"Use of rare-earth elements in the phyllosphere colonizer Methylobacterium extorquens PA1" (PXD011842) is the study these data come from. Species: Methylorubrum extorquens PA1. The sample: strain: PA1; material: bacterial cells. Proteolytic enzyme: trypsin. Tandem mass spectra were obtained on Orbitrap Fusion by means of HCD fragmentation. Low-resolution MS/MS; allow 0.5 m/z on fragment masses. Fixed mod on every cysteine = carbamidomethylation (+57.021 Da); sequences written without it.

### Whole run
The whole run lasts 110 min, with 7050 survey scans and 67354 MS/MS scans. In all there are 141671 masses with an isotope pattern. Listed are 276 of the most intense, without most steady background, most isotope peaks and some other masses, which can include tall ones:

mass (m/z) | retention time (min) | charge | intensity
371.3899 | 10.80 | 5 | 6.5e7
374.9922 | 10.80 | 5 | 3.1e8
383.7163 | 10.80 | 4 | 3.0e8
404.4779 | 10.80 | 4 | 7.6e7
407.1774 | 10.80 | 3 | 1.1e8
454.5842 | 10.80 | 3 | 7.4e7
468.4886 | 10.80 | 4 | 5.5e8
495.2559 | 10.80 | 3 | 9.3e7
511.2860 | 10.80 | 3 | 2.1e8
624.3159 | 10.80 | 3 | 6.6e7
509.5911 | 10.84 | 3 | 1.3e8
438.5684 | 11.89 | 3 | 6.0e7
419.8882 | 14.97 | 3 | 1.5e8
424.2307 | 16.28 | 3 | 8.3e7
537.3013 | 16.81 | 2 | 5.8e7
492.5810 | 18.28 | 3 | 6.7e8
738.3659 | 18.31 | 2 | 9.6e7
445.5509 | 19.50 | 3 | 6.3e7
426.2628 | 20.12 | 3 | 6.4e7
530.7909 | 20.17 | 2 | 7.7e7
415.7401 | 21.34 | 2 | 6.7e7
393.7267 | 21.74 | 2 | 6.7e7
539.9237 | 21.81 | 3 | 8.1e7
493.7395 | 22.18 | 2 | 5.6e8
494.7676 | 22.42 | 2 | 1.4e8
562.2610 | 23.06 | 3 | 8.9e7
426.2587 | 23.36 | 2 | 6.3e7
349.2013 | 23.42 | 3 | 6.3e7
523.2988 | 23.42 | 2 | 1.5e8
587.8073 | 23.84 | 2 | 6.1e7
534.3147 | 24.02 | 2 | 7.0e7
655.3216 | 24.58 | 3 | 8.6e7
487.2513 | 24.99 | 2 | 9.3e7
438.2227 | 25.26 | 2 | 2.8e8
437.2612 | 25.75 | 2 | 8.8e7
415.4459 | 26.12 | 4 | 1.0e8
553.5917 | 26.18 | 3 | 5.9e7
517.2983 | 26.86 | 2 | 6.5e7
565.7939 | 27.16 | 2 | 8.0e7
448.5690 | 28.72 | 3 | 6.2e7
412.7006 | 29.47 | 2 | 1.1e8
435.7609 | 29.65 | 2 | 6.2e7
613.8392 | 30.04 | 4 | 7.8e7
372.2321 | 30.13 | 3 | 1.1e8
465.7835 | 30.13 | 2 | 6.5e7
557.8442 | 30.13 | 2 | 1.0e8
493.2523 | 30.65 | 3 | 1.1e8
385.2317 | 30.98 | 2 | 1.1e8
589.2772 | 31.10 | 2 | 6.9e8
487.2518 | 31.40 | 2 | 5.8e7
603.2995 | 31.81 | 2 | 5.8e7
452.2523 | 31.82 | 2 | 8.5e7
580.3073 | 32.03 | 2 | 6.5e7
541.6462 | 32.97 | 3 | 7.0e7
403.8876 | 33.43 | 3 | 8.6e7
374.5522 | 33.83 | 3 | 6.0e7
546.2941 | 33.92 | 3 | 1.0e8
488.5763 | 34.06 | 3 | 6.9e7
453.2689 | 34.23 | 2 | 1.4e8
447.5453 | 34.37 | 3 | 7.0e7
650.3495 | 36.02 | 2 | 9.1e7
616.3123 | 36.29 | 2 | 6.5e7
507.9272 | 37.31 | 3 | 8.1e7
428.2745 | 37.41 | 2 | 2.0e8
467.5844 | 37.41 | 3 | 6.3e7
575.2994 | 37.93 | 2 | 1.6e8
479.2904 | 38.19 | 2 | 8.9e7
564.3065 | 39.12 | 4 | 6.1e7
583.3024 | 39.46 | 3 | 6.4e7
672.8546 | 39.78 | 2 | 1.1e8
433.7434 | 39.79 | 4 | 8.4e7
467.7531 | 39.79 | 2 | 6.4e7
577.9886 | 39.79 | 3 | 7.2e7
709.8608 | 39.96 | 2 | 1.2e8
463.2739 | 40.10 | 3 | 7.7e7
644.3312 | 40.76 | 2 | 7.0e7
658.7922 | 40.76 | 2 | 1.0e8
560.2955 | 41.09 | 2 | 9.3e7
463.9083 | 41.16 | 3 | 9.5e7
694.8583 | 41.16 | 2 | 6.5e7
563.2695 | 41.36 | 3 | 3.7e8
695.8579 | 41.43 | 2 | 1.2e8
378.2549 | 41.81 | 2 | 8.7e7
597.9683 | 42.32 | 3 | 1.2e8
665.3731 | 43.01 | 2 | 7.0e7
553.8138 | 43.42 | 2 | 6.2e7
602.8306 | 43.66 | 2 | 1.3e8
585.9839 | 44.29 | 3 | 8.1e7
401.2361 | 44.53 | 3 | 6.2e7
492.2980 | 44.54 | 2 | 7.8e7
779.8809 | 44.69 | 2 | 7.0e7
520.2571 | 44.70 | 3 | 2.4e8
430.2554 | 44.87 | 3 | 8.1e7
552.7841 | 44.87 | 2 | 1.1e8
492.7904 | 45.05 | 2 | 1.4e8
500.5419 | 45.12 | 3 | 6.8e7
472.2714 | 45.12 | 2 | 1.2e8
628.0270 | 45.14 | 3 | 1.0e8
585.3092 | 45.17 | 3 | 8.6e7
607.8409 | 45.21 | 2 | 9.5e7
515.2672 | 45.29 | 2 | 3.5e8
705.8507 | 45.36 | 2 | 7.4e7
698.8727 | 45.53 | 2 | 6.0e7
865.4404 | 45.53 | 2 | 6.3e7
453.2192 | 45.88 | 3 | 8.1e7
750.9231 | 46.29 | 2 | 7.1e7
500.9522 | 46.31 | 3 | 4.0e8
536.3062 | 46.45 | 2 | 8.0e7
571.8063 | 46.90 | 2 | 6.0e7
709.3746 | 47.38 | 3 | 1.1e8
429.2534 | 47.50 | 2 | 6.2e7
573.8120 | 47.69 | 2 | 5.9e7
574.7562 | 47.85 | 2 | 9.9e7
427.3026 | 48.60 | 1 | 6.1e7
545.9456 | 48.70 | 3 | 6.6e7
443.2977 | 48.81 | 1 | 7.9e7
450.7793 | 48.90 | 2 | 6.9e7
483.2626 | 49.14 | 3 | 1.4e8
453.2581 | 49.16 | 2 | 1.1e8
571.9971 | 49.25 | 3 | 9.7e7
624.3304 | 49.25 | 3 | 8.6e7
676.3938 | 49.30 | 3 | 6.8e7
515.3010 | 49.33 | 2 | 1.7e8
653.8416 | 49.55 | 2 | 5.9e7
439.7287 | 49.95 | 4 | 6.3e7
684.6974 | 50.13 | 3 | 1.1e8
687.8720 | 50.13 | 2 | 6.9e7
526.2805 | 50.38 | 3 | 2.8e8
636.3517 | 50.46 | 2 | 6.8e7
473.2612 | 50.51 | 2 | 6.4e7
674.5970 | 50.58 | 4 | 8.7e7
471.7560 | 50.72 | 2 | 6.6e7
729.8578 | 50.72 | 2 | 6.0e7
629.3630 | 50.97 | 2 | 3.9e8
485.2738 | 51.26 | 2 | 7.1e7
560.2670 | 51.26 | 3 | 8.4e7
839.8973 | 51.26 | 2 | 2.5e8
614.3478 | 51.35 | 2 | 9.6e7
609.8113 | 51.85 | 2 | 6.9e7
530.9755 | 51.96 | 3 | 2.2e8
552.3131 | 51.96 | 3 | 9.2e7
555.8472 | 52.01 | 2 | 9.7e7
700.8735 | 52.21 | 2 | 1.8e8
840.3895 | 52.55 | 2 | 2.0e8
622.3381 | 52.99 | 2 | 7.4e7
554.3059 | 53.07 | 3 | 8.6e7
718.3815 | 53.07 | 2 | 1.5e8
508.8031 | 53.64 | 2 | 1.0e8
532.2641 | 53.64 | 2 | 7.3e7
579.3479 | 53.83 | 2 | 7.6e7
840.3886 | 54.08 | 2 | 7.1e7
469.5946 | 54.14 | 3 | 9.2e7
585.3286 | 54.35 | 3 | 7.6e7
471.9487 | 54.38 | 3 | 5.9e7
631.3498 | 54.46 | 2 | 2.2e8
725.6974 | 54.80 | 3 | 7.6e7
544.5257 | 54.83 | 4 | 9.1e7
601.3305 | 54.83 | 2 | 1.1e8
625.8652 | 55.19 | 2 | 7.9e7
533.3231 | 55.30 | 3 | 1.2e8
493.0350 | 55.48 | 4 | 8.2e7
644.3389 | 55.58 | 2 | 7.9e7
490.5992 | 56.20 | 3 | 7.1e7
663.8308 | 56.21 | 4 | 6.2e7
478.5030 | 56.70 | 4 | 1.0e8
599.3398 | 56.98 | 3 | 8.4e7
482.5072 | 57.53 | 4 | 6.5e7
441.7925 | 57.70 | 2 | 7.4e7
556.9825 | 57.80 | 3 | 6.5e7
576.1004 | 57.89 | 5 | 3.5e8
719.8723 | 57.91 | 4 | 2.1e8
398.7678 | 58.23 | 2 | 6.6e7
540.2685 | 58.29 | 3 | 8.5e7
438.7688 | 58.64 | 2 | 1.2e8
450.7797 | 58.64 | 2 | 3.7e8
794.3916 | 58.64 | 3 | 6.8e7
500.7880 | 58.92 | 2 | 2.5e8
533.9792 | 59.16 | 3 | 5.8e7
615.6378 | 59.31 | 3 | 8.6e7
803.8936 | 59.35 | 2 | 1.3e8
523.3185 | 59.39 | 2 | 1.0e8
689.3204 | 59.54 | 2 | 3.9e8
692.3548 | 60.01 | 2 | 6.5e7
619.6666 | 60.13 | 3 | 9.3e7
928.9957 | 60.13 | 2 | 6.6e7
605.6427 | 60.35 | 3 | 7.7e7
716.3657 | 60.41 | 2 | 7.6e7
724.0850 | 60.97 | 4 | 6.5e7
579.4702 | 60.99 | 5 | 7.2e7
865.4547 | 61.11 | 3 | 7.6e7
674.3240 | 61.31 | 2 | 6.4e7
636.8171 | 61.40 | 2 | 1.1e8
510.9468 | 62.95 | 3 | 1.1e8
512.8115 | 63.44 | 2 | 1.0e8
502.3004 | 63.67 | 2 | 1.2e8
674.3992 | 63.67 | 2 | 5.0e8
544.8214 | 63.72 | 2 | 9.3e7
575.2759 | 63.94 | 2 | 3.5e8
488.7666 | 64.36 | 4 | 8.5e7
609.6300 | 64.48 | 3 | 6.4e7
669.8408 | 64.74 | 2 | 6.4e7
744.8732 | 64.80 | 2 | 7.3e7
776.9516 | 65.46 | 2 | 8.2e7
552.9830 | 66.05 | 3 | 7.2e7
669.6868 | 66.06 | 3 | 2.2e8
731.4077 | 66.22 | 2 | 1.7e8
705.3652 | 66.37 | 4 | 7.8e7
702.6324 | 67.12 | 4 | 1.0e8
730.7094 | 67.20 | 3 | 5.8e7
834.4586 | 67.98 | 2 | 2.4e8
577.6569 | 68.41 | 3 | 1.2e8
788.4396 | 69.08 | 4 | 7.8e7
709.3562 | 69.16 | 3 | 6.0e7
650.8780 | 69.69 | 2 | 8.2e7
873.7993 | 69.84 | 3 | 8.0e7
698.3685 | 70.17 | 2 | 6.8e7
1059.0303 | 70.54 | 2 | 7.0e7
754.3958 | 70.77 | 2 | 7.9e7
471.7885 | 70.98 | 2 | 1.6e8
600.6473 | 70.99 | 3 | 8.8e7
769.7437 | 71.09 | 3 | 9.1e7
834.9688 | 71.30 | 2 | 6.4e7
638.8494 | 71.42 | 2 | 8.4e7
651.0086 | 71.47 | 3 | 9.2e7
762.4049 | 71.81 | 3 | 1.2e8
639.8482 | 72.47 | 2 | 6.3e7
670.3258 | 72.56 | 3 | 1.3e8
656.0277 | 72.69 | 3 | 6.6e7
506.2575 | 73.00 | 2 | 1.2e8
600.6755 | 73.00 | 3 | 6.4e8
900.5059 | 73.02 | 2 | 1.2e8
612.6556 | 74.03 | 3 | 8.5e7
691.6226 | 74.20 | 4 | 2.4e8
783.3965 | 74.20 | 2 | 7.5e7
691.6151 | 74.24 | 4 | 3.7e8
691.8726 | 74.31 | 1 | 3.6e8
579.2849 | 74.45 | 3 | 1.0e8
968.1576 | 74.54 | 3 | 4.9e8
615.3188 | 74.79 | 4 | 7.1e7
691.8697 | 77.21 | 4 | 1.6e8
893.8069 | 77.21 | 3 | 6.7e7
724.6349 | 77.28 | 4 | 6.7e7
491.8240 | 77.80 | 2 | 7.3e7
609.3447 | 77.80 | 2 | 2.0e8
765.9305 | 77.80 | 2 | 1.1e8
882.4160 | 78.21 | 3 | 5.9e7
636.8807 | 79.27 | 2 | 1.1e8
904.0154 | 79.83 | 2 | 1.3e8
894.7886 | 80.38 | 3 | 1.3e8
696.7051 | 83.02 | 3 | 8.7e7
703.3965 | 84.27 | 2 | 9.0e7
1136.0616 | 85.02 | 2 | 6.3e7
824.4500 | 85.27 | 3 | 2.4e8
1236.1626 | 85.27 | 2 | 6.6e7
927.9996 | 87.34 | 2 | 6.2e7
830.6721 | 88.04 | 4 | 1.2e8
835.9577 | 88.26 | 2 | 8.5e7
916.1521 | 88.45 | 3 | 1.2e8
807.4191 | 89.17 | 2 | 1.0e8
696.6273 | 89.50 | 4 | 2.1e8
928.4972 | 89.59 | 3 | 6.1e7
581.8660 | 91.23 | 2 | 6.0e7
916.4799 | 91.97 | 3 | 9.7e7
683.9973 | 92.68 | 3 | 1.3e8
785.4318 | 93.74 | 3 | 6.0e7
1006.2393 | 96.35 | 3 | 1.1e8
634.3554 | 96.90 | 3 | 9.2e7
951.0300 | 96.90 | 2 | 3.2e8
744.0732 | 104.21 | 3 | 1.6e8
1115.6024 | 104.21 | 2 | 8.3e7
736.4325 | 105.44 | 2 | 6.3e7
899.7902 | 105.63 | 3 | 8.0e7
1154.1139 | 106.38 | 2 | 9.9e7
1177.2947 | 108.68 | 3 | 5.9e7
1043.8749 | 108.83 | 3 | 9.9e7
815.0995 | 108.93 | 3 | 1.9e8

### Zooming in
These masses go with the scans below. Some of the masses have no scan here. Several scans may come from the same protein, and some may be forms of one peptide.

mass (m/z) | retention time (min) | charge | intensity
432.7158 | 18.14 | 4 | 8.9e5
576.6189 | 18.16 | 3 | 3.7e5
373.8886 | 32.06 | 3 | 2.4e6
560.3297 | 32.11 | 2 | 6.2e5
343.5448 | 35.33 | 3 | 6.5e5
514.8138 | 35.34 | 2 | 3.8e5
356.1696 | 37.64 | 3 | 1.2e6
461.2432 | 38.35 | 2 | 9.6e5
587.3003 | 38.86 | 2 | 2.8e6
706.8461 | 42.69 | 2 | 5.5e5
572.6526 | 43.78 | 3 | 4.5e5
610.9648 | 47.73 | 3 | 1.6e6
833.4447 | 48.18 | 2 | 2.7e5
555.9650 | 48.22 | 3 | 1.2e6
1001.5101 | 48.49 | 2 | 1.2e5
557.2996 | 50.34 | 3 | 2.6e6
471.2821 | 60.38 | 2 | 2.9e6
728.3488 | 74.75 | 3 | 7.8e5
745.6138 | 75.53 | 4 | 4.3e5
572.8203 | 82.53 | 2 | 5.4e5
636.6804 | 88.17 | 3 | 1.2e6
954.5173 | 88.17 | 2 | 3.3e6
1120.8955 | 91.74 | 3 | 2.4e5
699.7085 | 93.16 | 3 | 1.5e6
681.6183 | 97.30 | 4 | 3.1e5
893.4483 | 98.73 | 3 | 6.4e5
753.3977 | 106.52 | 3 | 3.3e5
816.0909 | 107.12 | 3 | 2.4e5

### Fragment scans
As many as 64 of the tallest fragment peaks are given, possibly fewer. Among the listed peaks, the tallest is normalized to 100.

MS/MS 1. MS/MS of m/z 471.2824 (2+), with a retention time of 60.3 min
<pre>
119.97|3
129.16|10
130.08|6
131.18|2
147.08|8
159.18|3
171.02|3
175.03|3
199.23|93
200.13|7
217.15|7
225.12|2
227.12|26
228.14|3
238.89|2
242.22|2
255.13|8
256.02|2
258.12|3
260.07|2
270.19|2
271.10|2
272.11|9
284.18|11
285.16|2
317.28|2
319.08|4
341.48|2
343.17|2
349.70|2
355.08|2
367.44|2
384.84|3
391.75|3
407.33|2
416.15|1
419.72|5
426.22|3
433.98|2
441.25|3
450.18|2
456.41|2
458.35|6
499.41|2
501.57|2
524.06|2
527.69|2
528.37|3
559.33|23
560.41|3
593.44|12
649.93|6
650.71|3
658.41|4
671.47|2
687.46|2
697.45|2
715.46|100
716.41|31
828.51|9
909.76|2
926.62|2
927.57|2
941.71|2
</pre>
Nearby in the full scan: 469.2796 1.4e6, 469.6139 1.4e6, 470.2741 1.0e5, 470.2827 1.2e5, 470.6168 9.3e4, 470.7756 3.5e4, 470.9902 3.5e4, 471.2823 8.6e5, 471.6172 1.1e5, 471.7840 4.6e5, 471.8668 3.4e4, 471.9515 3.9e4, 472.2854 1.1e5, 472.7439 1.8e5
Proposed sequence: IIGVTWPR [near certain]
From: Response regulator (BK022_16860, A0A1S1P3W7, Methylorubrum extorquens)
Assignments: Imm-W at 159.18; y1+ at 175.03; a2+ at 199.23; b2+ at 227.12; y2-NH3+ at 255.13; y2+ at 272.11; b3+ at 284.18; y3-NH3+ at 441.25; y3+ at 458.35; y4+ at 559.33; y4+ 13C at 560.41; y5+ at 658.41; y6+ at 715.46; y6+ 13C at 716.41; y7+ at 828.51

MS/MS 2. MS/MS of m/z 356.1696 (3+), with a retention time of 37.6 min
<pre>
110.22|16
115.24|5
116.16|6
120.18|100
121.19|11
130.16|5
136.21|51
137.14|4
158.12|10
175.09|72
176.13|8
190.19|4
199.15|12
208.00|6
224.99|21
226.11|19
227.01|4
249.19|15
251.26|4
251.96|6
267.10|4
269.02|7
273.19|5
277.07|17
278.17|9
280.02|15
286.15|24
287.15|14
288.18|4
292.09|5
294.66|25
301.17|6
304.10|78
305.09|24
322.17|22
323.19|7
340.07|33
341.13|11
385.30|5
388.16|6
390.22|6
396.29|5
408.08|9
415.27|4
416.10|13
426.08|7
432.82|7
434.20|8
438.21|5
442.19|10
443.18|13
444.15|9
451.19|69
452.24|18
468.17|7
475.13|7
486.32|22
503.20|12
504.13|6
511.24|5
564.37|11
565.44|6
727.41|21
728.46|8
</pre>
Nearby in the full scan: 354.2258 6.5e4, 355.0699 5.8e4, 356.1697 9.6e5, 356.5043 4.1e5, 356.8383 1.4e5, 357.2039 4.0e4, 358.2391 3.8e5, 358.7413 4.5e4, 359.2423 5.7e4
Proposed sequence: DSHYLFER [near certain]
From: Carbamoyl phosphate synthase small chain (carA, B7KY50, Methylorubrum extorquens)
Assignments: Imm-F at 120.18; Imm-Y at 136.21; y1+ at 175.09; y2-H2O+ at 286.15; y2+ at 304.10; b3-H2O+ at 322.17; b3+ at 340.07; y6++ at 432.82; y3-NH3+ at 434.20; y3+ at 451.19; y3+ 13C at 452.24; b4+ at 503.20; b4+ 13C at 504.13; y4+ at 564.37; y4+ 13C at 565.44; y5+ at 727.41; y5+ 13C at 728.46

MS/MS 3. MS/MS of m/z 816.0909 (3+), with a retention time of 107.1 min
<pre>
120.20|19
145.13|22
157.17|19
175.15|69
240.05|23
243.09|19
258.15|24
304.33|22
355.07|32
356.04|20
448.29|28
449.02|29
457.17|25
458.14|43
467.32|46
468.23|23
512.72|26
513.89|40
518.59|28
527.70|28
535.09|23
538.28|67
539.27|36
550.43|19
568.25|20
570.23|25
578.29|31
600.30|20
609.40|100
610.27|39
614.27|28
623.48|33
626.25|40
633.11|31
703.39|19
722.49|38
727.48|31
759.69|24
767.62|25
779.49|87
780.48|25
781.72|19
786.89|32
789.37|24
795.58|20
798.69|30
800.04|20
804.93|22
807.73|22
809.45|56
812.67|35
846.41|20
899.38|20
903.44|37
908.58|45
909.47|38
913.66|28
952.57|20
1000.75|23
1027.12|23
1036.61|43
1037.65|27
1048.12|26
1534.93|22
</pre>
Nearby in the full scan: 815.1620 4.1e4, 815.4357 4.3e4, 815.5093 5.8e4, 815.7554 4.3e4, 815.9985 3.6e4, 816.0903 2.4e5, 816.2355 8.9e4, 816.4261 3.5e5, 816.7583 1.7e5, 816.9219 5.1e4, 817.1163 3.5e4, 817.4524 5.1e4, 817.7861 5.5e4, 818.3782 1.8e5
Proposed sequence: ATVNAGLQSALEAALQEGLAAYER [near certain]
From: Putative penicillin-binding protein 1A bifunctional (TK0001_4877, A0A2N9AVW8, Methylorubrum extorquens)
Assignments: a2+ at 145.13; y1-H2O+ at 157.17; y1+ at 175.15; y2+ at 304.33; b5+ or b10++ at 457.17; y3+ at 467.32; y4+ at 538.28; b12++ at 578.29; y5+ at 609.40; y5+ 13C at 610.27; b13++ at 614.27; y6+ at 722.49; a8+ at 727.48; y14++ at 767.62; y7+ at 779.49; y7+ 13C at 780.48; y16++ at 846.41; y8+ at 908.58; b10+ at 913.66; y9+ at 1036.61; y9+ 13C at 1037.65

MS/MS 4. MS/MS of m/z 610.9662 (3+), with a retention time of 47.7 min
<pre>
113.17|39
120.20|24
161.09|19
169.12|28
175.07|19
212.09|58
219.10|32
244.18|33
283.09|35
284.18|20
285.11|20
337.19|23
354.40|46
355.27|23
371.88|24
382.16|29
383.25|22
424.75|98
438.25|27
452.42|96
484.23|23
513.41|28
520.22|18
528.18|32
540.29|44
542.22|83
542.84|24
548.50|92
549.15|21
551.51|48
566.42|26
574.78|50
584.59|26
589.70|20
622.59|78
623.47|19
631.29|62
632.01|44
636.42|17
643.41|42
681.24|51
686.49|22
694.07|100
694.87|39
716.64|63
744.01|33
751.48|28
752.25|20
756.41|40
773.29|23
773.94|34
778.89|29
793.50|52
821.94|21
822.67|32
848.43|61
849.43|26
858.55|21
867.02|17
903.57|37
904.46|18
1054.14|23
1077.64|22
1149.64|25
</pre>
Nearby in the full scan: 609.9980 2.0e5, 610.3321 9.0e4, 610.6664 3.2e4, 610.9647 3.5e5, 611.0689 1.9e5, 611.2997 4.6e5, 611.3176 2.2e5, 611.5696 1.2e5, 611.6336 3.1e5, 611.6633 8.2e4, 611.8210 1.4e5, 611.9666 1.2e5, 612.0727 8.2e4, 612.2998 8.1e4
Proposed sequence: GMPNAVIANDPEGKFDR [near certain]
From: Carbamoyl phosphate synthase small chain (carA, B7KY50, Methylorubrum extorquens)
Assignments: Imm-F at 120.20; a2+ at 161.09; y1+ at 175.07; y3++ at 219.10; b4-H2O+ at 382.16; y7++ at 424.75; y15+++ at 548.50; y10++ at 574.78; y11++ at 631.29; y12++ at 681.24; y13++ at 716.64; y6+ at 751.48; y14++ at 773.29; y15++ at 821.94; y7+ at 848.43; y7+ 13C at 849.43; y9+ at 1077.64

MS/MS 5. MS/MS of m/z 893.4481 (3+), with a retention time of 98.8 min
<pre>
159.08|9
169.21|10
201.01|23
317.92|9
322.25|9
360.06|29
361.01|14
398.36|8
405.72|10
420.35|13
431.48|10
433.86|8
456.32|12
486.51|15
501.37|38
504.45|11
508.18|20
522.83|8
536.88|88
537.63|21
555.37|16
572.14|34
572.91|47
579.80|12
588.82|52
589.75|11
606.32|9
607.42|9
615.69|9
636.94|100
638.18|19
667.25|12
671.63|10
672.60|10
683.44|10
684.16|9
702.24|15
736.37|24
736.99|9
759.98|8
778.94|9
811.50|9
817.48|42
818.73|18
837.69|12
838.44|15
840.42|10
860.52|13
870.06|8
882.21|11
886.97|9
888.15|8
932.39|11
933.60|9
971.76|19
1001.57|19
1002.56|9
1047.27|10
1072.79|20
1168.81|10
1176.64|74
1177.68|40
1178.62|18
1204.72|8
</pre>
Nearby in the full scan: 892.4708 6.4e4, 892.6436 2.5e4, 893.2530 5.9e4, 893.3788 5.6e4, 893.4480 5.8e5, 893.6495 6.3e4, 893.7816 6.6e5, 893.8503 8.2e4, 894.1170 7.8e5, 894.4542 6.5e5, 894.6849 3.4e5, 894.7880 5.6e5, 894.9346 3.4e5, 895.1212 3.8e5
Proposed sequence: EAVRVPADYAAEMVPFDPLVGEFR [near certain]
From: 2'-deoxycytidine 5'-triphosphate deaminase (KEC54_01770, A0AAX3WFS5, Methylorubrum extorquens)
Assignments: b2+ at 201.01; y2+ at 322.25; b4+ at 456.32; b9++ at 501.37; y4+ at 508.18; b10++ at 536.88; b5+ at 555.37; b11++ at 572.14; y10++ at 588.82; y5+ at 607.42; b12++ at 636.94; y7+ at 817.48; b8+ at 838.44; y8+ at 932.39; b9+ at 1001.57; b9+ 13C at 1002.56; y10+ at 1176.64; y10+ 13C at 1177.68

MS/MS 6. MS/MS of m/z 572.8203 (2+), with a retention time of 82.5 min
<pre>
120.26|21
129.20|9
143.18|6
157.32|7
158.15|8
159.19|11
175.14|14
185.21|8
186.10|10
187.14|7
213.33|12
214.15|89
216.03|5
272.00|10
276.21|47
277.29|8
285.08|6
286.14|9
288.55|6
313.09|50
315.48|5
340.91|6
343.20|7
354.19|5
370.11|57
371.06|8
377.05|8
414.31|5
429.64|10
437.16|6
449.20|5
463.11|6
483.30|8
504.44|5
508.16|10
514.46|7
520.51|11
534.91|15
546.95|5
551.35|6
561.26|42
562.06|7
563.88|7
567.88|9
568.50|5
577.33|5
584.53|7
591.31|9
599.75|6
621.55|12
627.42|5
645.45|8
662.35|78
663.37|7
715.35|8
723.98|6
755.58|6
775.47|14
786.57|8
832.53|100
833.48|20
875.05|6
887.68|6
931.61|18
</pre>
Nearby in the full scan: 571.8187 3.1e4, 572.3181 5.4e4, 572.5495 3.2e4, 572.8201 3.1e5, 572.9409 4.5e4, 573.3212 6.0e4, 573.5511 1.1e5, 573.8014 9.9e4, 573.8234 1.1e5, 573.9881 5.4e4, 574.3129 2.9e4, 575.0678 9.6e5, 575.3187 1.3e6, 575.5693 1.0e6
Proposed sequence: [Carbamyl]-GIVGITGIDTR [very likely]
From: Carbamoyl phosphate synthase small chain (carA, B7KY50, Methylorubrum extorquens)
Assignments: y1-NH3+ at 158.15; y1+ at 175.14; a2+ at 186.10; b2+ at 214.15; y2+ at 276.21; b3+ at 313.09; b4+ at 370.11; b4+ 13C at 371.06; b5+ at 483.30; y4+ at 504.44; y5+ at 561.26; precursor-H2O++ at 563.88; y6+ at 662.35; y6+ 13C at 663.37; y7+ at 775.47; y8+ at 832.53; y8+ 13C at 833.48; y9+ at 931.61

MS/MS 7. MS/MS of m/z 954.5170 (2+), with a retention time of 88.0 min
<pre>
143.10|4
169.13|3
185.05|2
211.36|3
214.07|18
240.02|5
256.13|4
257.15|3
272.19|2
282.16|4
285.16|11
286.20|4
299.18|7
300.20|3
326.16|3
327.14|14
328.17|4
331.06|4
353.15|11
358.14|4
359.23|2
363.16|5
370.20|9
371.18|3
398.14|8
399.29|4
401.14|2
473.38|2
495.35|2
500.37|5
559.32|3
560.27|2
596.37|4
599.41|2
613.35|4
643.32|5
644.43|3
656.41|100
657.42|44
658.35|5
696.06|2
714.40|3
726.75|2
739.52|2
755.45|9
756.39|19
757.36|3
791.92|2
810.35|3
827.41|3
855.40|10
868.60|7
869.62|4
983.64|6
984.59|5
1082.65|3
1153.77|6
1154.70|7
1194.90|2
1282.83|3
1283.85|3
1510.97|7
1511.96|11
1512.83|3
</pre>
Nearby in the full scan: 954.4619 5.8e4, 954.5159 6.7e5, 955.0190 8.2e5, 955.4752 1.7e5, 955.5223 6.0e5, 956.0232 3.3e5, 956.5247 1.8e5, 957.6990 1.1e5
Proposed sequence: AAALAPMEGLDLVPPVTSR [near certain]
From: Carbamoyl phosphate synthase small chain (carA, B7KY50, Methylorubrum extorquens)
Assignments: b2+ at 143.10; b3+ at 214.07; a4+ at 299.18; b4+ at 327.14; y3+ at 363.16; a5+ at 370.20; b5+ at 398.14; b6+ at 495.35; y5+ at 559.32; y6+ at 656.41; y6+ 13C at 657.42; b8+ or y7+ at 755.45; y14++ at 756.39; y8+ at 868.60; y8+ 13C at 869.62; y9+ at 983.64; y9+ 13C at 984.59; y12+ at 1282.83; y14+ at 1510.97

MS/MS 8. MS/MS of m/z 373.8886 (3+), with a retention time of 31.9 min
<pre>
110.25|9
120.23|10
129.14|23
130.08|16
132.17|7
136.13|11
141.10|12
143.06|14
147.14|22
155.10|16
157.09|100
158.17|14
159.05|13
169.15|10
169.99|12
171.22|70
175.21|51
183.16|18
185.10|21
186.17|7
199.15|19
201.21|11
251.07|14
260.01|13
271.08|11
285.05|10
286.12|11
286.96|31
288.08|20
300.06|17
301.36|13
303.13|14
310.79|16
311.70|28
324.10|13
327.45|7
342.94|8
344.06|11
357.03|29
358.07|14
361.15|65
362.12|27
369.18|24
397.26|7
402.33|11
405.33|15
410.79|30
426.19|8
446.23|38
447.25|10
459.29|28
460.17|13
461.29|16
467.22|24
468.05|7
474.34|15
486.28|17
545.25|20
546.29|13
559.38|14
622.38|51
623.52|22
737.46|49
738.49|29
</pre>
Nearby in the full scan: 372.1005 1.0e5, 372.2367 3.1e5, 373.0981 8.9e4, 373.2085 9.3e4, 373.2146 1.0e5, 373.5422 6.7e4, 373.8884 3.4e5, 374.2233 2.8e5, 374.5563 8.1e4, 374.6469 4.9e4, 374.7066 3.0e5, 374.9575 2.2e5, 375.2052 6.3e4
Proposed sequence: VVAIDYGVKR [near certain]
From: Carbamoyl phosphate synthase small chain (carA, B7KY50, Methylorubrum extorquens)
Assignments: Imm-Y at 136.13; y1-H2O+ at 157.09; a2+ at 171.22; y1+ at 175.21; b2+ at 199.15; y2+ at 303.13; y5++ at 311.70; y6++ at 369.18; y3+ at 402.33; y7++ at 426.19; y4+ at 459.29; y8++ at 461.29; y5+ at 622.38; y5+ 13C at 623.52; y6+ at 737.46; y6+ 13C at 738.49

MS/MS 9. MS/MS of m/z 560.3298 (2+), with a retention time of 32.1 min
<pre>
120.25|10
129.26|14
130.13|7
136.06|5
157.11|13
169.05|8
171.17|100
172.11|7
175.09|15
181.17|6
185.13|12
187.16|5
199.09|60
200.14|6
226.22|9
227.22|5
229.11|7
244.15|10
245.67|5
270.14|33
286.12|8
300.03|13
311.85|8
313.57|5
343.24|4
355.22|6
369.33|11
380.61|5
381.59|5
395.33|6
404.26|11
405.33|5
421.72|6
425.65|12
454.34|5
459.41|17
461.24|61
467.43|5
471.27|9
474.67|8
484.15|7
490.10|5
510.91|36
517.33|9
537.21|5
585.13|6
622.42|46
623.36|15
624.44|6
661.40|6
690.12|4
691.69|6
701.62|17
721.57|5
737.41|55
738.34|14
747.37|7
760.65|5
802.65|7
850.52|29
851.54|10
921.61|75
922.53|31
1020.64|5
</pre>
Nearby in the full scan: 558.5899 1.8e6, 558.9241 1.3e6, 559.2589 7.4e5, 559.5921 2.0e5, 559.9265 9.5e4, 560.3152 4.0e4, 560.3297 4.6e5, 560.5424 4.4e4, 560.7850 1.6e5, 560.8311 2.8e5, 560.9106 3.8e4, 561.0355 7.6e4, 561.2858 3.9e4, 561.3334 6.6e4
Same neutral mass as scan 8, in a different charge state and at about the same time. The peaks in common include that scan's b2+, y1+, y4+, y5+, y5++, y6+, y6++ and y8++.
Proposed sequence: VVAIDYGVKR [near certain]
From: Carbamoyl phosphate synthase small chain (carA, B7KY50, Methylorubrum extorquens)
Assignments: Imm-Y at 136.06; y1-H2O+ at 157.11; a2+ at 171.17; y1+ at 175.09; b2-H2O+ at 181.17; b2+ at 199.09; b3+ at 270.14; y2-NH3+ at 286.12; y5++ at 311.85; a4+ at 355.22; y6++ at 369.33; y7++ at 425.65; y4+ at 459.41; y8++ at 461.24; y9++ at 510.91; y5+ at 622.42; y5+ 13C at 623.36; b6+ at 661.40; y6+ at 737.41; y6+ 13C at 738.34; y7+ at 850.52; y7+ 13C at 851.54; y8+ at 921.61; y8+ 13C at 922.53; y9+ at 1020.64

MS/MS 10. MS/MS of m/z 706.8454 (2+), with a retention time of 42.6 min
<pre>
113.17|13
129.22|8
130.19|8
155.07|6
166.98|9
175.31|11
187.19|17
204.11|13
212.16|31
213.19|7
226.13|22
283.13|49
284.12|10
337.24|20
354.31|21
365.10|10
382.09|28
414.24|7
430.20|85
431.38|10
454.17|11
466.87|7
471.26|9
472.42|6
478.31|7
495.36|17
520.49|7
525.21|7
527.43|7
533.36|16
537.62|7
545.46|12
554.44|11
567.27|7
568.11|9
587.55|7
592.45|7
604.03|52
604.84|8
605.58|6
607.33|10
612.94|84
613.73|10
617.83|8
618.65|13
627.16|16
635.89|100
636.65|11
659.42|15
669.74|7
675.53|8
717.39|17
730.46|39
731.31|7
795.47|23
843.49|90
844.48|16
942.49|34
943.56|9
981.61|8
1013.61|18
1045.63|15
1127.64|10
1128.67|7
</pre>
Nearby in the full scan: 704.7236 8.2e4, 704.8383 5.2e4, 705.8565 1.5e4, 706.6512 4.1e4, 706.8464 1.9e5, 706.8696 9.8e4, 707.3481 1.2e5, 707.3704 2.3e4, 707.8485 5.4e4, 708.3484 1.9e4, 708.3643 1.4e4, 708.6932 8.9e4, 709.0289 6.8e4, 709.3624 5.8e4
Relative to scan 4, the neutral mass is about 418.20 Da lighter. Moved by the same mass, divided by the ion's charge: that scan's y7+ to 430.20 (y4+ here), y9+ to 659.42 (y6+ here), y15++ to 612.94 (y12++ here).
Proposed sequence: GMPNAVIANDPEGK [near certain]
From: Carbamoyl phosphate synthase small chain (carA, B7KY50, Methylorubrum extorquens)
Assignments: y1-H2O+ at 129.22; y2-NH3+ at 187.19; y2+ at 204.11; b4-H2O+ at 382.09; y4+ at 430.20; y4+ 13C at 431.38; b5-NH3+ at 454.17; b5+ at 471.26; y5-H2O+ at 527.43; y5+ at 545.46; y12-H2O++ at 604.03; y12++ at 612.94; y6+ at 659.42; y7+ at 730.46; y7+ 13C at 731.31; y8+ at 843.49; y8+ 13C at 844.48; y9+ at 942.49; y9+ 13C at 943.56; y10+ at 1013.61; y11+ at 1127.64; y11+ 13C at 1128.67

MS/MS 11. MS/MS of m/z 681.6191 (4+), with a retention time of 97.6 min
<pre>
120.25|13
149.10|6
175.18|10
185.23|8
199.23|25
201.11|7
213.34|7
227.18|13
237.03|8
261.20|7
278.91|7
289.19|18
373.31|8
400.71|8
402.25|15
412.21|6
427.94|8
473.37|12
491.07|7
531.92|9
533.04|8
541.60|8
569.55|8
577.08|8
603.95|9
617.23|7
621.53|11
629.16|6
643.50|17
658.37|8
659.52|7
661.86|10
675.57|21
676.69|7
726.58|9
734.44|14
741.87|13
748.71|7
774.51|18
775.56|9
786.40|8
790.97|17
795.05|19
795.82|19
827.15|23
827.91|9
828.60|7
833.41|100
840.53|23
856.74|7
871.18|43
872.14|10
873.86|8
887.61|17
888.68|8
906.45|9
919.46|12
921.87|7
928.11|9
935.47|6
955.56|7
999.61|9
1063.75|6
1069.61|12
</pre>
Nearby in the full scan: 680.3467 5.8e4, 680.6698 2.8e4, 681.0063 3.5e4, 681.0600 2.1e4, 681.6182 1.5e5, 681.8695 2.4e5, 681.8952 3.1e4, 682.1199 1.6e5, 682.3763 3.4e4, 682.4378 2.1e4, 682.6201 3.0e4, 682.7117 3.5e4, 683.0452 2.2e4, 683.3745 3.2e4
Proposed sequence: LLDERVPTFGICLGHQLMGLALGGR [near certain]
From: Carbamoyl phosphate synthase small chain (carA, B7KY50, Methylorubrum extorquens)
Assignments: Imm-F at 120.25; y1+ at 175.18; a2+ at 199.23; b2+ at 227.18; y3+ at 289.19; y4+ at 402.25; b7++ at 412.21; y5+ at 473.37; y11++ at 577.08; b11++ at 621.53; y7+ at 643.50; y13++ at 661.86; b6+ at 726.58; y14++ at 741.87; y8+ at 774.51; y8+ 13C at 775.56; b14++ at 786.40; y22+++ at 795.05; y16++ at 827.15; y23+++ at 833.41; y24+++ at 871.18; y9+ at 887.61; y9+ 13C at 888.68; y19++ at 999.61; b19++ at 1069.61

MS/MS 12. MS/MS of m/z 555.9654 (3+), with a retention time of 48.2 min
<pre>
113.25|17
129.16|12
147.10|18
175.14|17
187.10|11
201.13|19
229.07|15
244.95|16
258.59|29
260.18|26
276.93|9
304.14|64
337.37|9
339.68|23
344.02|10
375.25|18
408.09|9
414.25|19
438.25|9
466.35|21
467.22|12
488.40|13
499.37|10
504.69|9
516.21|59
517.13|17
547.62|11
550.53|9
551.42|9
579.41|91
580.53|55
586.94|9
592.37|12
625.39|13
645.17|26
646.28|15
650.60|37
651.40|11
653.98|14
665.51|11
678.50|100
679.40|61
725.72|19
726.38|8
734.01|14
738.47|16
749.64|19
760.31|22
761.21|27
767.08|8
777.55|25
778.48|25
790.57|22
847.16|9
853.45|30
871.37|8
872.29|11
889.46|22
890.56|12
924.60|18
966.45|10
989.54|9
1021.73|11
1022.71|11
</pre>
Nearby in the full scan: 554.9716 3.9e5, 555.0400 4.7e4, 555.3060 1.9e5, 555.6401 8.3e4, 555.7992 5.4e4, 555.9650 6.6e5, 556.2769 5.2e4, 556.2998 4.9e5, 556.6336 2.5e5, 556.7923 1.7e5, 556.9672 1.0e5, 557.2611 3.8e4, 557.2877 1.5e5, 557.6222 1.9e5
Proposed sequence: RPVILVVEDEPDER [near certain]
From: Response regulator (BK022_16860, A0A1S1P3W7, Methylorubrum extorquens)
Assignments: a1+ at 129.16; y1+ at 175.14; y4++ at 258.59; y2+ at 304.14; b4+ at 466.35; y4+ at 516.21; y4+ 13C at 517.13; a5+ at 551.42; b5+ at 579.41; y5+ at 645.17; b6+ at 678.50; y6+ at 760.31; b7+ at 777.55; y7+ at 889.46; y7+ 13C at 890.56

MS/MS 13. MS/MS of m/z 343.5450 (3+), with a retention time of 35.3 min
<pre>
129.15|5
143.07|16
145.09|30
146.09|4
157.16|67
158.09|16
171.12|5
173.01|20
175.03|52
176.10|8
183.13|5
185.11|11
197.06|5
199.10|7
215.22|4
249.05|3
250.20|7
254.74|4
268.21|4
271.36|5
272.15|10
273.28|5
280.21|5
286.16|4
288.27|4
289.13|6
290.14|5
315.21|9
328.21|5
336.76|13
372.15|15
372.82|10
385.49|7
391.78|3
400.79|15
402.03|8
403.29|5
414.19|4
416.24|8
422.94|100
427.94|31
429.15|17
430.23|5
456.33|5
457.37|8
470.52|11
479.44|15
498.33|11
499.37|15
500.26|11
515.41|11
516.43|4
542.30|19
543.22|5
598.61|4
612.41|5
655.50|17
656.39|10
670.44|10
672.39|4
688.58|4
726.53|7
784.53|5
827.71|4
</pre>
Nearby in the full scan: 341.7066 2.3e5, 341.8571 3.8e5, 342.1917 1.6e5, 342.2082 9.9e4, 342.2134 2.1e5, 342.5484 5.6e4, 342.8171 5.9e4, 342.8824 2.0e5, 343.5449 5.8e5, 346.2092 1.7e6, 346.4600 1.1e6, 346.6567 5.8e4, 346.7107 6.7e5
Proposed sequence: ALTALIRDR [near certain]
From: Carbamoyl phosphate synthase small chain (carA, B7KY50, Methylorubrum extorquens)
Assignments: a2+ at 157.16; y1+ at 175.03; b2+ at 185.11; b3-H2O+ at 268.21; y2-H2O+ at 272.15; y4++ at 280.21; b3+ at 286.16; y5++ at 336.76; y6++ at 372.15; y7++ at 422.94; b8++ at 427.94; y8-H2O++ or b5+ at 470.52; y8++ at 479.44; y4-NH3+ at 542.30; y4-NH3+ 13C at 543.22; y5+ at 672.39

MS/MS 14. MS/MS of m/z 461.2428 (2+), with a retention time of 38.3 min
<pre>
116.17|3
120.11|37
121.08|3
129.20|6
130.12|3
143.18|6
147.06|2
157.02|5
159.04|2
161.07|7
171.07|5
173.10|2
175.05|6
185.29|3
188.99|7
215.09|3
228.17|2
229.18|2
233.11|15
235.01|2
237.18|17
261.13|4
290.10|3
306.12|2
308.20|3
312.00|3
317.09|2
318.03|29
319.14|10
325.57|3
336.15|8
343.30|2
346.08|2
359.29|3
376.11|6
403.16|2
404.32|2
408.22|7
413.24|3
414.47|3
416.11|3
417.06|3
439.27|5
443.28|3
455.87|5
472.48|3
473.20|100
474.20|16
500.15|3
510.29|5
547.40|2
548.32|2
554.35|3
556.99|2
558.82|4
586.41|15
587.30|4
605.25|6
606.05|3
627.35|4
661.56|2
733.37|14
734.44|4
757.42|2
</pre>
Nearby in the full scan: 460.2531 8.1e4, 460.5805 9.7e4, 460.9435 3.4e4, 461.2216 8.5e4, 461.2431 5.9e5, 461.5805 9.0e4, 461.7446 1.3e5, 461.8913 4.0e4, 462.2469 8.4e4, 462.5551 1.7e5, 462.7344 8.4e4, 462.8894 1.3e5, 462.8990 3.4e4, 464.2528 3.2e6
Proposed sequence: TSFLPGSGR [near certain]
From: 2'-deoxycytidine 5'-triphosphate deaminase (KEC54_01770, A0AAX3WFS5, Methylorubrum extorquens)
Assignments: Imm-F at 120.11; a2+ at 161.07; b2-H2O+ at 171.07; y1+ at 175.05; b2+ at 188.99; y2-NH3+ at 215.09; y5++ at 237.18; a3+ at 308.20; b3-H2O+ at 318.03; y3+ at 319.14; b3+ at 336.15; y4+ at 376.11; y5+ at 473.20; y5+ 13C at 474.20; y6+ at 586.41; y6+ 13C at 587.30; y7+ at 733.37; y7+ 13C at 734.44

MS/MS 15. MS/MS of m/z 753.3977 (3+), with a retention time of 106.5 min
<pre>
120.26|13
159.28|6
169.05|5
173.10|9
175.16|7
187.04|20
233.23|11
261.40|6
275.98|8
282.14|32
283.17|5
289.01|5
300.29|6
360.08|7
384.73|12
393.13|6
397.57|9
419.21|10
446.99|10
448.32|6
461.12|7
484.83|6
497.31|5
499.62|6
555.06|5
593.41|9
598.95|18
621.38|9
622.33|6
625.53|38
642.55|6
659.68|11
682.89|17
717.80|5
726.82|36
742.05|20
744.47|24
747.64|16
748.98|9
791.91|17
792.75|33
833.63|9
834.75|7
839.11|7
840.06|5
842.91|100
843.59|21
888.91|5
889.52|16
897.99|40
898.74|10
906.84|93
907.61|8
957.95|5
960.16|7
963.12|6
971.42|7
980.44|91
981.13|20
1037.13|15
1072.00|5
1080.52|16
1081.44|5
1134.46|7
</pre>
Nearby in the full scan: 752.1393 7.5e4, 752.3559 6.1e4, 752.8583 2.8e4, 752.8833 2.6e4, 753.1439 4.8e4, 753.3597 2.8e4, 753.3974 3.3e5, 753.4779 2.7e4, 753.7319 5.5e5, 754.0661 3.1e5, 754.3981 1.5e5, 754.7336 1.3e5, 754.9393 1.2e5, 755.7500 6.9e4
Proposed sequence: VSLFQTMSDVFFANLNLRR [near certain]
From: Class I SAM-dependent methyltransferase (KEC54_27085, A0AAX3WGZ1, Methylorubrum extorquens)
Assignments: Imm-F at 120.26; b2-H2O+ at 169.05; y1+ at 175.16; b2+ at 187.04; b3-H2O+ at 282.14; b3+ at 300.29; a4+ at 419.21; y12+++ at 484.83; b10++ at 555.06; y10++ at 625.53; y11++ at 682.89; y12++ at 726.82; precursor-H2O+++ at 747.64; y13++ at 791.91; y14-H2O++ at 833.63; y14++ at 842.91; y15++ at 906.84; y16++ at 980.44; y18++ or a10+ at 1080.52

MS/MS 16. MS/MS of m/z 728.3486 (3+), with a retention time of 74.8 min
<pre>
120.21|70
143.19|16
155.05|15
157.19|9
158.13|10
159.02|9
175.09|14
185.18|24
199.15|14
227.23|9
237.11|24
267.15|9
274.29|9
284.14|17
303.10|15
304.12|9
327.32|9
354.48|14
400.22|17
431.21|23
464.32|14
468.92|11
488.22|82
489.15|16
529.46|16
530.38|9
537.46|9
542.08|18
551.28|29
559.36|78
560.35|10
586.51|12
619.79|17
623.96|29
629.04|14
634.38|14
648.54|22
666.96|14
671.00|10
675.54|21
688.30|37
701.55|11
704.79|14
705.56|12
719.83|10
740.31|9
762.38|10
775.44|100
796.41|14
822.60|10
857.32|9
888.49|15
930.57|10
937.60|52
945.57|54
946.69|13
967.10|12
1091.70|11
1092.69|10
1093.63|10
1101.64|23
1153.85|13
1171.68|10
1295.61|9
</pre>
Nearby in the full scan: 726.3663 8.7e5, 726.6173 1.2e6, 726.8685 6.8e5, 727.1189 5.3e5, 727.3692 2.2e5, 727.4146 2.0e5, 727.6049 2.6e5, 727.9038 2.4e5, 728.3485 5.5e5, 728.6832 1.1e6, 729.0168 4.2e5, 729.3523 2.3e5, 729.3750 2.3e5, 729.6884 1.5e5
Proposed sequence: VHYAGFFDPGFGLSEAGGAGAR [near certain]
From: 2'-deoxycytidine 5'-triphosphate deaminase (KEC54_01770, A0AAX3WFS5, Methylorubrum extorquens)
Assignments: Imm-F at 120.21; y1-H2O+ at 157.19; y1-NH3+ at 158.13; y1+ at 175.09; b2+ at 237.11; y3+ at 303.10; b3+ at 400.22; y5+ at 431.21; y6+ at 488.22; y6+ 13C at 489.15; y7+ at 559.36; y7+ 13C at 560.35; b11++ at 619.79; y14++ at 623.96; b12++ at 648.54; b6+ at 675.54; y8+ at 688.30; b13++ at 704.79; y9+ at 775.44; b7+ at 822.60; y18++ at 857.32; y10+ at 888.49; b8+ at 937.60; y11+ at 945.57; y11+ 13C at 946.69; b10+ at 1091.70; b12+ at 1295.61

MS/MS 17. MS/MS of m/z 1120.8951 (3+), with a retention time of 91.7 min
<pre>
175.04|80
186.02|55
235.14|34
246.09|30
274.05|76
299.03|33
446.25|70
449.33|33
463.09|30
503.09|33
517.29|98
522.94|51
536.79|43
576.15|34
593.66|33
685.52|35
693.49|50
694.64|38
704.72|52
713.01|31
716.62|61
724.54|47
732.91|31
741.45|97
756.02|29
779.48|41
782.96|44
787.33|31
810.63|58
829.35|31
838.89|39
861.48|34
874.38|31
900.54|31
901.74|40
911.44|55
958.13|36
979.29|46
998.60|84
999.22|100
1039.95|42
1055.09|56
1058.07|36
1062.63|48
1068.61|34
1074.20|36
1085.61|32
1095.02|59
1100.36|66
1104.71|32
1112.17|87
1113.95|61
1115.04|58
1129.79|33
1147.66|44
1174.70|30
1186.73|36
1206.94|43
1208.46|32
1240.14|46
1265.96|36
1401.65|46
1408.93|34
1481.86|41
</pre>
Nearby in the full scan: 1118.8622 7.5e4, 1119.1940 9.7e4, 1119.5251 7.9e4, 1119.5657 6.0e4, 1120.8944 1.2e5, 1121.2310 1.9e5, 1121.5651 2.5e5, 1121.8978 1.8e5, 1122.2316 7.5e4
Proposed sequence: ADIYVYDAGVANIPDGASSPVVTGQLAQAAGDVR [very likely]
From: Tat pathway signal protein (KEC54_20320, A0AAX3WD43, Methylorubrum extorquens)
Assignments: y1+ at 175.04; y2+ at 274.05; y4+ at 446.25; b4+ at 463.09; y5+ at 517.29; y7+ at 716.62; y8+ at 787.33; y9+ at 900.54; b8+ at 911.44; y21++ at 998.60; y22++ at 1055.09; y11+ at 1085.61; y23++ at 1112.17; y24++ at 1147.66; y12+ at 1186.73; y15+ at 1481.86

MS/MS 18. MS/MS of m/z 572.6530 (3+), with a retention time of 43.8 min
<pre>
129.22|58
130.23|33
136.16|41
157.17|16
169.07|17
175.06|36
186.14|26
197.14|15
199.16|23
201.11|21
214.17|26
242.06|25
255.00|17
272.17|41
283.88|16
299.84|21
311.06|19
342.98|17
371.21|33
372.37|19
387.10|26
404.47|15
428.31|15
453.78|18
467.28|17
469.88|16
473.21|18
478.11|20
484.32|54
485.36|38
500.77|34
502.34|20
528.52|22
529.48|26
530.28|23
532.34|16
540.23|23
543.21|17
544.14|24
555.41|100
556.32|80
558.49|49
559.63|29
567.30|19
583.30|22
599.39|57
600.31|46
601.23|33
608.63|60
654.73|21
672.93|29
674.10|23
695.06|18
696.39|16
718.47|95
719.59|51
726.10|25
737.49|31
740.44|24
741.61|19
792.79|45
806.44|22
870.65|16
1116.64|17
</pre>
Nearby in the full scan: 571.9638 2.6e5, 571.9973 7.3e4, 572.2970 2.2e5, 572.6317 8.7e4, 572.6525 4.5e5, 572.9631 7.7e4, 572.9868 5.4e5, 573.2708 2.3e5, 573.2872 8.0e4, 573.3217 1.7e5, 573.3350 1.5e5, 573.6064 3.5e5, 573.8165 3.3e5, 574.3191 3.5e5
Proposed sequence: LKGGQVADTQYALVPR [near certain]
From: Putative penicillin-binding protein 1A bifunctional (TK0001_4877, A0A2N9AVW8, Methylorubrum extorquens)
Assignments: Imm-Y at 136.16; y1+ at 175.06; y3++ at 186.14; a2+ at 214.17; y2+ at 272.17; y3+ at 371.21; b5-NH3+ or y4-NH3+ at 467.28; y4+ or b5+ at 484.32; y5+ at 555.41; y10++ at 567.30; b6+ at 583.30; y6+ at 718.47; y6+ 13C at 719.59

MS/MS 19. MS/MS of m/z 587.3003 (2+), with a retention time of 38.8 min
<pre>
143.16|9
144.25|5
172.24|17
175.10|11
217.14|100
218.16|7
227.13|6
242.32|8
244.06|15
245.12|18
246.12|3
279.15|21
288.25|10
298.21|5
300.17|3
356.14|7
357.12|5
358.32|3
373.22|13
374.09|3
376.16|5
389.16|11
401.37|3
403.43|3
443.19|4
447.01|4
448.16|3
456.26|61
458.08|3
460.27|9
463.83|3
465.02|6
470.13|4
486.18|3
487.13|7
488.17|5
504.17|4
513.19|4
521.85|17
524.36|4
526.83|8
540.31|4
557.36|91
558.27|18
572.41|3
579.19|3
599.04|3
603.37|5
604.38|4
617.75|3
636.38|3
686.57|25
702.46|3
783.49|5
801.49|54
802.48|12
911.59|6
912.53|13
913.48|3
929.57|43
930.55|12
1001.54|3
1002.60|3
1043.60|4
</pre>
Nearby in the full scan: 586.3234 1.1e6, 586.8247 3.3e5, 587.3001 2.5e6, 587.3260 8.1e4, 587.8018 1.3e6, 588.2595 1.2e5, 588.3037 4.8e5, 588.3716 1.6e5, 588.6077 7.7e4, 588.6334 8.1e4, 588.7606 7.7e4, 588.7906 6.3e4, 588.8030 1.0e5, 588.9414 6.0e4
Proposed sequence: MLQDEPATLR [near certain]
From: Carbamoyl phosphate synthase small chain (carA, B7KY50, Methylorubrum extorquens)
Assignments: y1+ at 175.10; a2+ at 217.14; b2-H2O+ at 227.13; b2+ at 245.12; y5++ at 279.15; y2+ at 288.25; b3-NH3+ at 356.14; b3+ at 373.22; b3+ 13C at 374.09; y3+ at 389.16; y7++ at 401.37; y4-NH3+ at 443.19; y8-H2O++ at 456.26; y4+ at 460.27; b4-H2O+ at 470.13; y9++ at 521.85; y5-NH3+ at 540.31; y5+ at 557.36; y5+ 13C at 558.27; y6+ at 686.57; y7-H2O+ at 783.49; y7+ at 801.49; y7+ 13C at 802.48; y8-NH3+ at 912.53; y8-NH3+ 13C at 913.48; y8+ at 929.57; y8+ 13C at 930.55

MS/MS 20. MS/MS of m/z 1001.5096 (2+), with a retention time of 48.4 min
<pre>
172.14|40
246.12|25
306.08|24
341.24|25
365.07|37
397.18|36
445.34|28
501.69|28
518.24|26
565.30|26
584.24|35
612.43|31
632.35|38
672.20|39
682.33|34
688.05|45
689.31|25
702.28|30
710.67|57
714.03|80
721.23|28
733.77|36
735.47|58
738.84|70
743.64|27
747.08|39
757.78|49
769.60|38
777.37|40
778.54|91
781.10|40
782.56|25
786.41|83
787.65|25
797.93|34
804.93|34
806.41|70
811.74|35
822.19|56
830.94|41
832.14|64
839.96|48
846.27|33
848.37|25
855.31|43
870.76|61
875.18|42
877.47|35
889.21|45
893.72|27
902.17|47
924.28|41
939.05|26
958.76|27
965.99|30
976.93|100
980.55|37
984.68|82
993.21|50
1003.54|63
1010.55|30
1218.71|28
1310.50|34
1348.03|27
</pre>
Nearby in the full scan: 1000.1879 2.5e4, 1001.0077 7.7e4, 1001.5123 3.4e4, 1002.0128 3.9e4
Proposed sequence: unidentified

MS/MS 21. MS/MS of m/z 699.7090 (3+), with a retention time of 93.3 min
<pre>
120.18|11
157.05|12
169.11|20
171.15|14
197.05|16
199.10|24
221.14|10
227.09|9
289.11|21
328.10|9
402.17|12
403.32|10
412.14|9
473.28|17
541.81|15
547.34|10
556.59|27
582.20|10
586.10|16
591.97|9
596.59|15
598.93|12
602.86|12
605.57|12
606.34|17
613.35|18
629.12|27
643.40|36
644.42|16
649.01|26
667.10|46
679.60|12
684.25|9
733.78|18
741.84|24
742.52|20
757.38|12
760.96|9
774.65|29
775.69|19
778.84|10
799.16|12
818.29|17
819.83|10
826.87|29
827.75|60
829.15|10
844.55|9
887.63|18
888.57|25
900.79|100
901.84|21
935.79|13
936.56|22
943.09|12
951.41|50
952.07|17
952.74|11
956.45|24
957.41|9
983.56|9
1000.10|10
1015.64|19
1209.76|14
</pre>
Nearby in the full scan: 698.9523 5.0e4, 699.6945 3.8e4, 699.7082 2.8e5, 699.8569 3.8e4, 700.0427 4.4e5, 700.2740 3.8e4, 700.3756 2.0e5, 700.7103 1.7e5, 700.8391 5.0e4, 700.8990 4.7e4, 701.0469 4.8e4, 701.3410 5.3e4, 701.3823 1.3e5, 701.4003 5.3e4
Compared with scan 11, this peptide measures about 626.34 Da lighter. The peaks in common include that scan's y3+, y4+, y5+, y7+, y8+, y9+ and y14++.
Proposed sequence: VPTFGICLGHQLMGLALGGR [near certain]
From: Carbamoyl phosphate synthase small chain (carA, B7KY50, Methylorubrum extorquens)
Assignments: Imm-F at 120.18; b2+ at 197.05; y3+ at 289.11; y4+ at 402.17; y5+ at 473.28; b10++ at 541.81; y12++ at 605.57; y7+ at 643.40; y7+ 13C at 644.42; y19+++ at 667.10; y14++ at 741.84; b7-H2O+ or y8-NH3+ at 757.38; y8+ at 774.65; y9+ at 887.63; b8+ at 888.57; y17++ at 900.79; y18++ at 951.41; y10+ at 1015.64; y12+ at 1209.76

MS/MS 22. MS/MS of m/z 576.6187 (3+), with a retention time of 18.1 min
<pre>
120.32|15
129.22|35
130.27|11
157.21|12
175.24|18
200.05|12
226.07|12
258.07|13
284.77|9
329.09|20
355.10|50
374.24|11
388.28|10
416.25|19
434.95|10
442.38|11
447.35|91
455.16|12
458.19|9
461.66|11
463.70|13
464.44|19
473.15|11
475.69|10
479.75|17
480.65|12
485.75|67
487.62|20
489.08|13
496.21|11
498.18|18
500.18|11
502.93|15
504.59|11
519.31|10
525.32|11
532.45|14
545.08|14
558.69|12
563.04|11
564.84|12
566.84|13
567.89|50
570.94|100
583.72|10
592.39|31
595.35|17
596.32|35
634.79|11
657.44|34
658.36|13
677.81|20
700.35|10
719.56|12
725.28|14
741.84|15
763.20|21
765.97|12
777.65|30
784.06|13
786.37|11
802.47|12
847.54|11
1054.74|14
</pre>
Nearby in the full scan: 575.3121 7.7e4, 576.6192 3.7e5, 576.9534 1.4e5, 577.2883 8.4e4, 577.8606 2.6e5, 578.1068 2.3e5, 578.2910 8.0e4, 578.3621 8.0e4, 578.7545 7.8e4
Proposed sequence: GSEDRGAERLPGEAGAR [near certain]
From: Tat pathway signal protein (KEC54_20320, A0AAX3WD43, Methylorubrum extorquens)
Assignments: y1+ at 175.24; y4+ at 374.24; y13+++ at 447.35; y9++ at 463.70; b9++ at 479.75; y14+++ at 485.75; b5+ at 545.08; precursor-H2O+++ at 570.94; y12++ at 592.39; y7+ at 657.44; y7+ 13C at 658.36; b13++ at 677.81; b15++ at 741.84; b16++ at 777.65; b8+ at 802.47

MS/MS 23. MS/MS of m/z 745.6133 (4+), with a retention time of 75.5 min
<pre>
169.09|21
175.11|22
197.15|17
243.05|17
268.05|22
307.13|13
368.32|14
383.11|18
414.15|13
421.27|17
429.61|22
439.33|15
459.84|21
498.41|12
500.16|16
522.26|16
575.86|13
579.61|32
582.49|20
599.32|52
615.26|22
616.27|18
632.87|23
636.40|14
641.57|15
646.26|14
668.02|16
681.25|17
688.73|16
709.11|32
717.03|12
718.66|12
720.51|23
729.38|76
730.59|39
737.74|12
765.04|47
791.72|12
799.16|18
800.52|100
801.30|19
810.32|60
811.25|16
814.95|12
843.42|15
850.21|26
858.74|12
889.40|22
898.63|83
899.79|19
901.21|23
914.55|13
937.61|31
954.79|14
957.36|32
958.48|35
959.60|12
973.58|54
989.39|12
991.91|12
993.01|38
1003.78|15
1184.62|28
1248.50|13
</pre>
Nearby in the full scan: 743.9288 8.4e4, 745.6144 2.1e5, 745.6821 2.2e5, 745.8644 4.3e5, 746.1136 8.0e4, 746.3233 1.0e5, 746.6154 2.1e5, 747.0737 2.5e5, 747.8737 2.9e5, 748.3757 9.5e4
Proposed sequence: DSIIVMHDCLPVAAPMADRDPMQAGIR [very likely]
From: Class I SAM-dependent methyltransferase (KEC54_27085, A0AAX3WGZ1, Methylorubrum extorquens)
Assignments: y1+ or a2+ at 175.11; y17+++ at 599.32; y13++ at 729.38; y14++ at 765.04; y15++ at 800.52; b15++ at 810.32; y16++ at 850.21; y17++ at 898.63; b10+ at 1184.62

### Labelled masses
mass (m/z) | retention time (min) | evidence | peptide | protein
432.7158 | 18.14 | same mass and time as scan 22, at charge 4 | GSEDRGAERLPGEAGAR | Tat pathway signal protein (A0AAX3WD43)
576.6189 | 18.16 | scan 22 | GSEDRGAERLPGEAGAR | Tat pathway signal protein (A0AAX3WD43)
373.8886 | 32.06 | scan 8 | VVAIDYGVKR | carA
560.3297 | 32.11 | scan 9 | VVAIDYGVKR | carA
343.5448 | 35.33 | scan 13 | ALTALIRDR | carA
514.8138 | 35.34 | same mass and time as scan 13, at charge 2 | ALTALIRDR | carA
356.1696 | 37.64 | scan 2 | DSHYLFER | carA
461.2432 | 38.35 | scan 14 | TSFLPGSGR | 2'-deoxycytidine 5'-triphosphate deaminase (A0AAX3WFS5)
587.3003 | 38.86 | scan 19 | MLQDEPATLR | carA
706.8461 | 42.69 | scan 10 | GMPNAVIANDPEGK | carA
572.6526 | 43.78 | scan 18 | LKGGQVADTQYALVPR | Putative penicillin-binding protein 1A bifunctional (A0A2N9AVW8)
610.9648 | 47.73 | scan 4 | GMPNAVIANDPEGKFDR | carA
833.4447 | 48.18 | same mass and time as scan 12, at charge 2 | RPVILVVEDEPDER | Response regulator (A0A1S1P3W7)
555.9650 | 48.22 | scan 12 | RPVILVVEDEPDER | Response regulator (A0A1S1P3W7)
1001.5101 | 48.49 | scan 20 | not assigned | -
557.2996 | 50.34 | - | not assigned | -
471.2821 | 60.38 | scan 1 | IIGVTWPR | Response regulator (A0A1S1P3W7)
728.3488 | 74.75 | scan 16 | VHYAGFFDPGFGLSEAGGAGAR | 2'-deoxycytidine 5'-triphosphate deaminase (A0AAX3WFS5)
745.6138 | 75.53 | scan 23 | DSIIVMHDCLPVAAPMADRDPMQAGIR | Class I SAM-dependent methyltransferase (A0AAX3WGZ1)
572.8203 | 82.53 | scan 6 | [Carbamyl]-GIVGITGIDTR | carA
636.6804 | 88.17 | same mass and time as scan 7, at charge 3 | AAALAPMEGLDLVPPVTSR | carA
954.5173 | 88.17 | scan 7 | AAALAPMEGLDLVPPVTSR | carA
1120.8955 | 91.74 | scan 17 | ADIYVYDAGVANIPDGASSPVVTGQLAQAAGDVR | Tat pathway signal protein (A0AAX3WD43)
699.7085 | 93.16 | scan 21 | VPTFGICLGHQLMGLALGGR | carA
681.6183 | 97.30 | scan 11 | LLDERVPTFGICLGHQLMGLALGGR | carA
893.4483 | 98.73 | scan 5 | EAVRVPADYAAEMVPFDPLVGEFR | 2'-deoxycytidine 5'-triphosphate deaminase (A0AAX3WFS5)
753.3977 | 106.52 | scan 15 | VSLFQTMSDVFFANLNLRR | Class I SAM-dependent methyltransferase (A0AAX3WGZ1)
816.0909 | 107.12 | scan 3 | ATVNAGLQSALEAALQEGLAAYER | Putative penicillin-binding protein 1A bifunctional (A0A2N9AVW8)

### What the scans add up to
- Scans 1 and 12: 2 peptides of Response regulator (BK022_16860, A0A1S1P3W7, Methylorubrum extorquens). These scans cover residues 10-23 and 78-85 of its 134 residues.
- Scans 2, 4, 6, 7, 8, 9, 10, 11, 13, 19 and 21: 10 peptides of Carbamoyl phosphate synthase small chain (carA, B7KY50, Methylorubrum extorquens). These scans cover residues 1-10, 138-174, 181-199, 226-235, 291-315 and 395-402 of its 416 residues.
- Scans 3 and 18: 2 peptides of Putative penicillin-binding protein 1A bifunctional (TK0001_4877, A0A2N9AVW8, Methylorubrum extorquens). These scans cover residues 384-407 and 886-901 of its 1017 residues.
- Scans 5, 14 and 16: 3 peptides of 2'-deoxycytidine 5'-triphosphate deaminase (KEC54_01770, A0AAX3WFS5, Methylorubrum extorquens). These scans cover residues 55-63 and 263-308 of its 372 residues.
- Scans 15 and 23: 2 peptides of Class I SAM-dependent methyltransferase (KEC54_27085, A0AAX3WGZ1, Methylorubrum extorquens). These scans cover residues 75-93 and 127-153 of its 263 residues.
- Scans 17 and 22: 2 peptides of Tat pathway signal protein (KEC54_20320, A0AAX3WD43, Methylorubrum extorquens). These scans cover residues 69-102 and 112-128 of its 186 residues.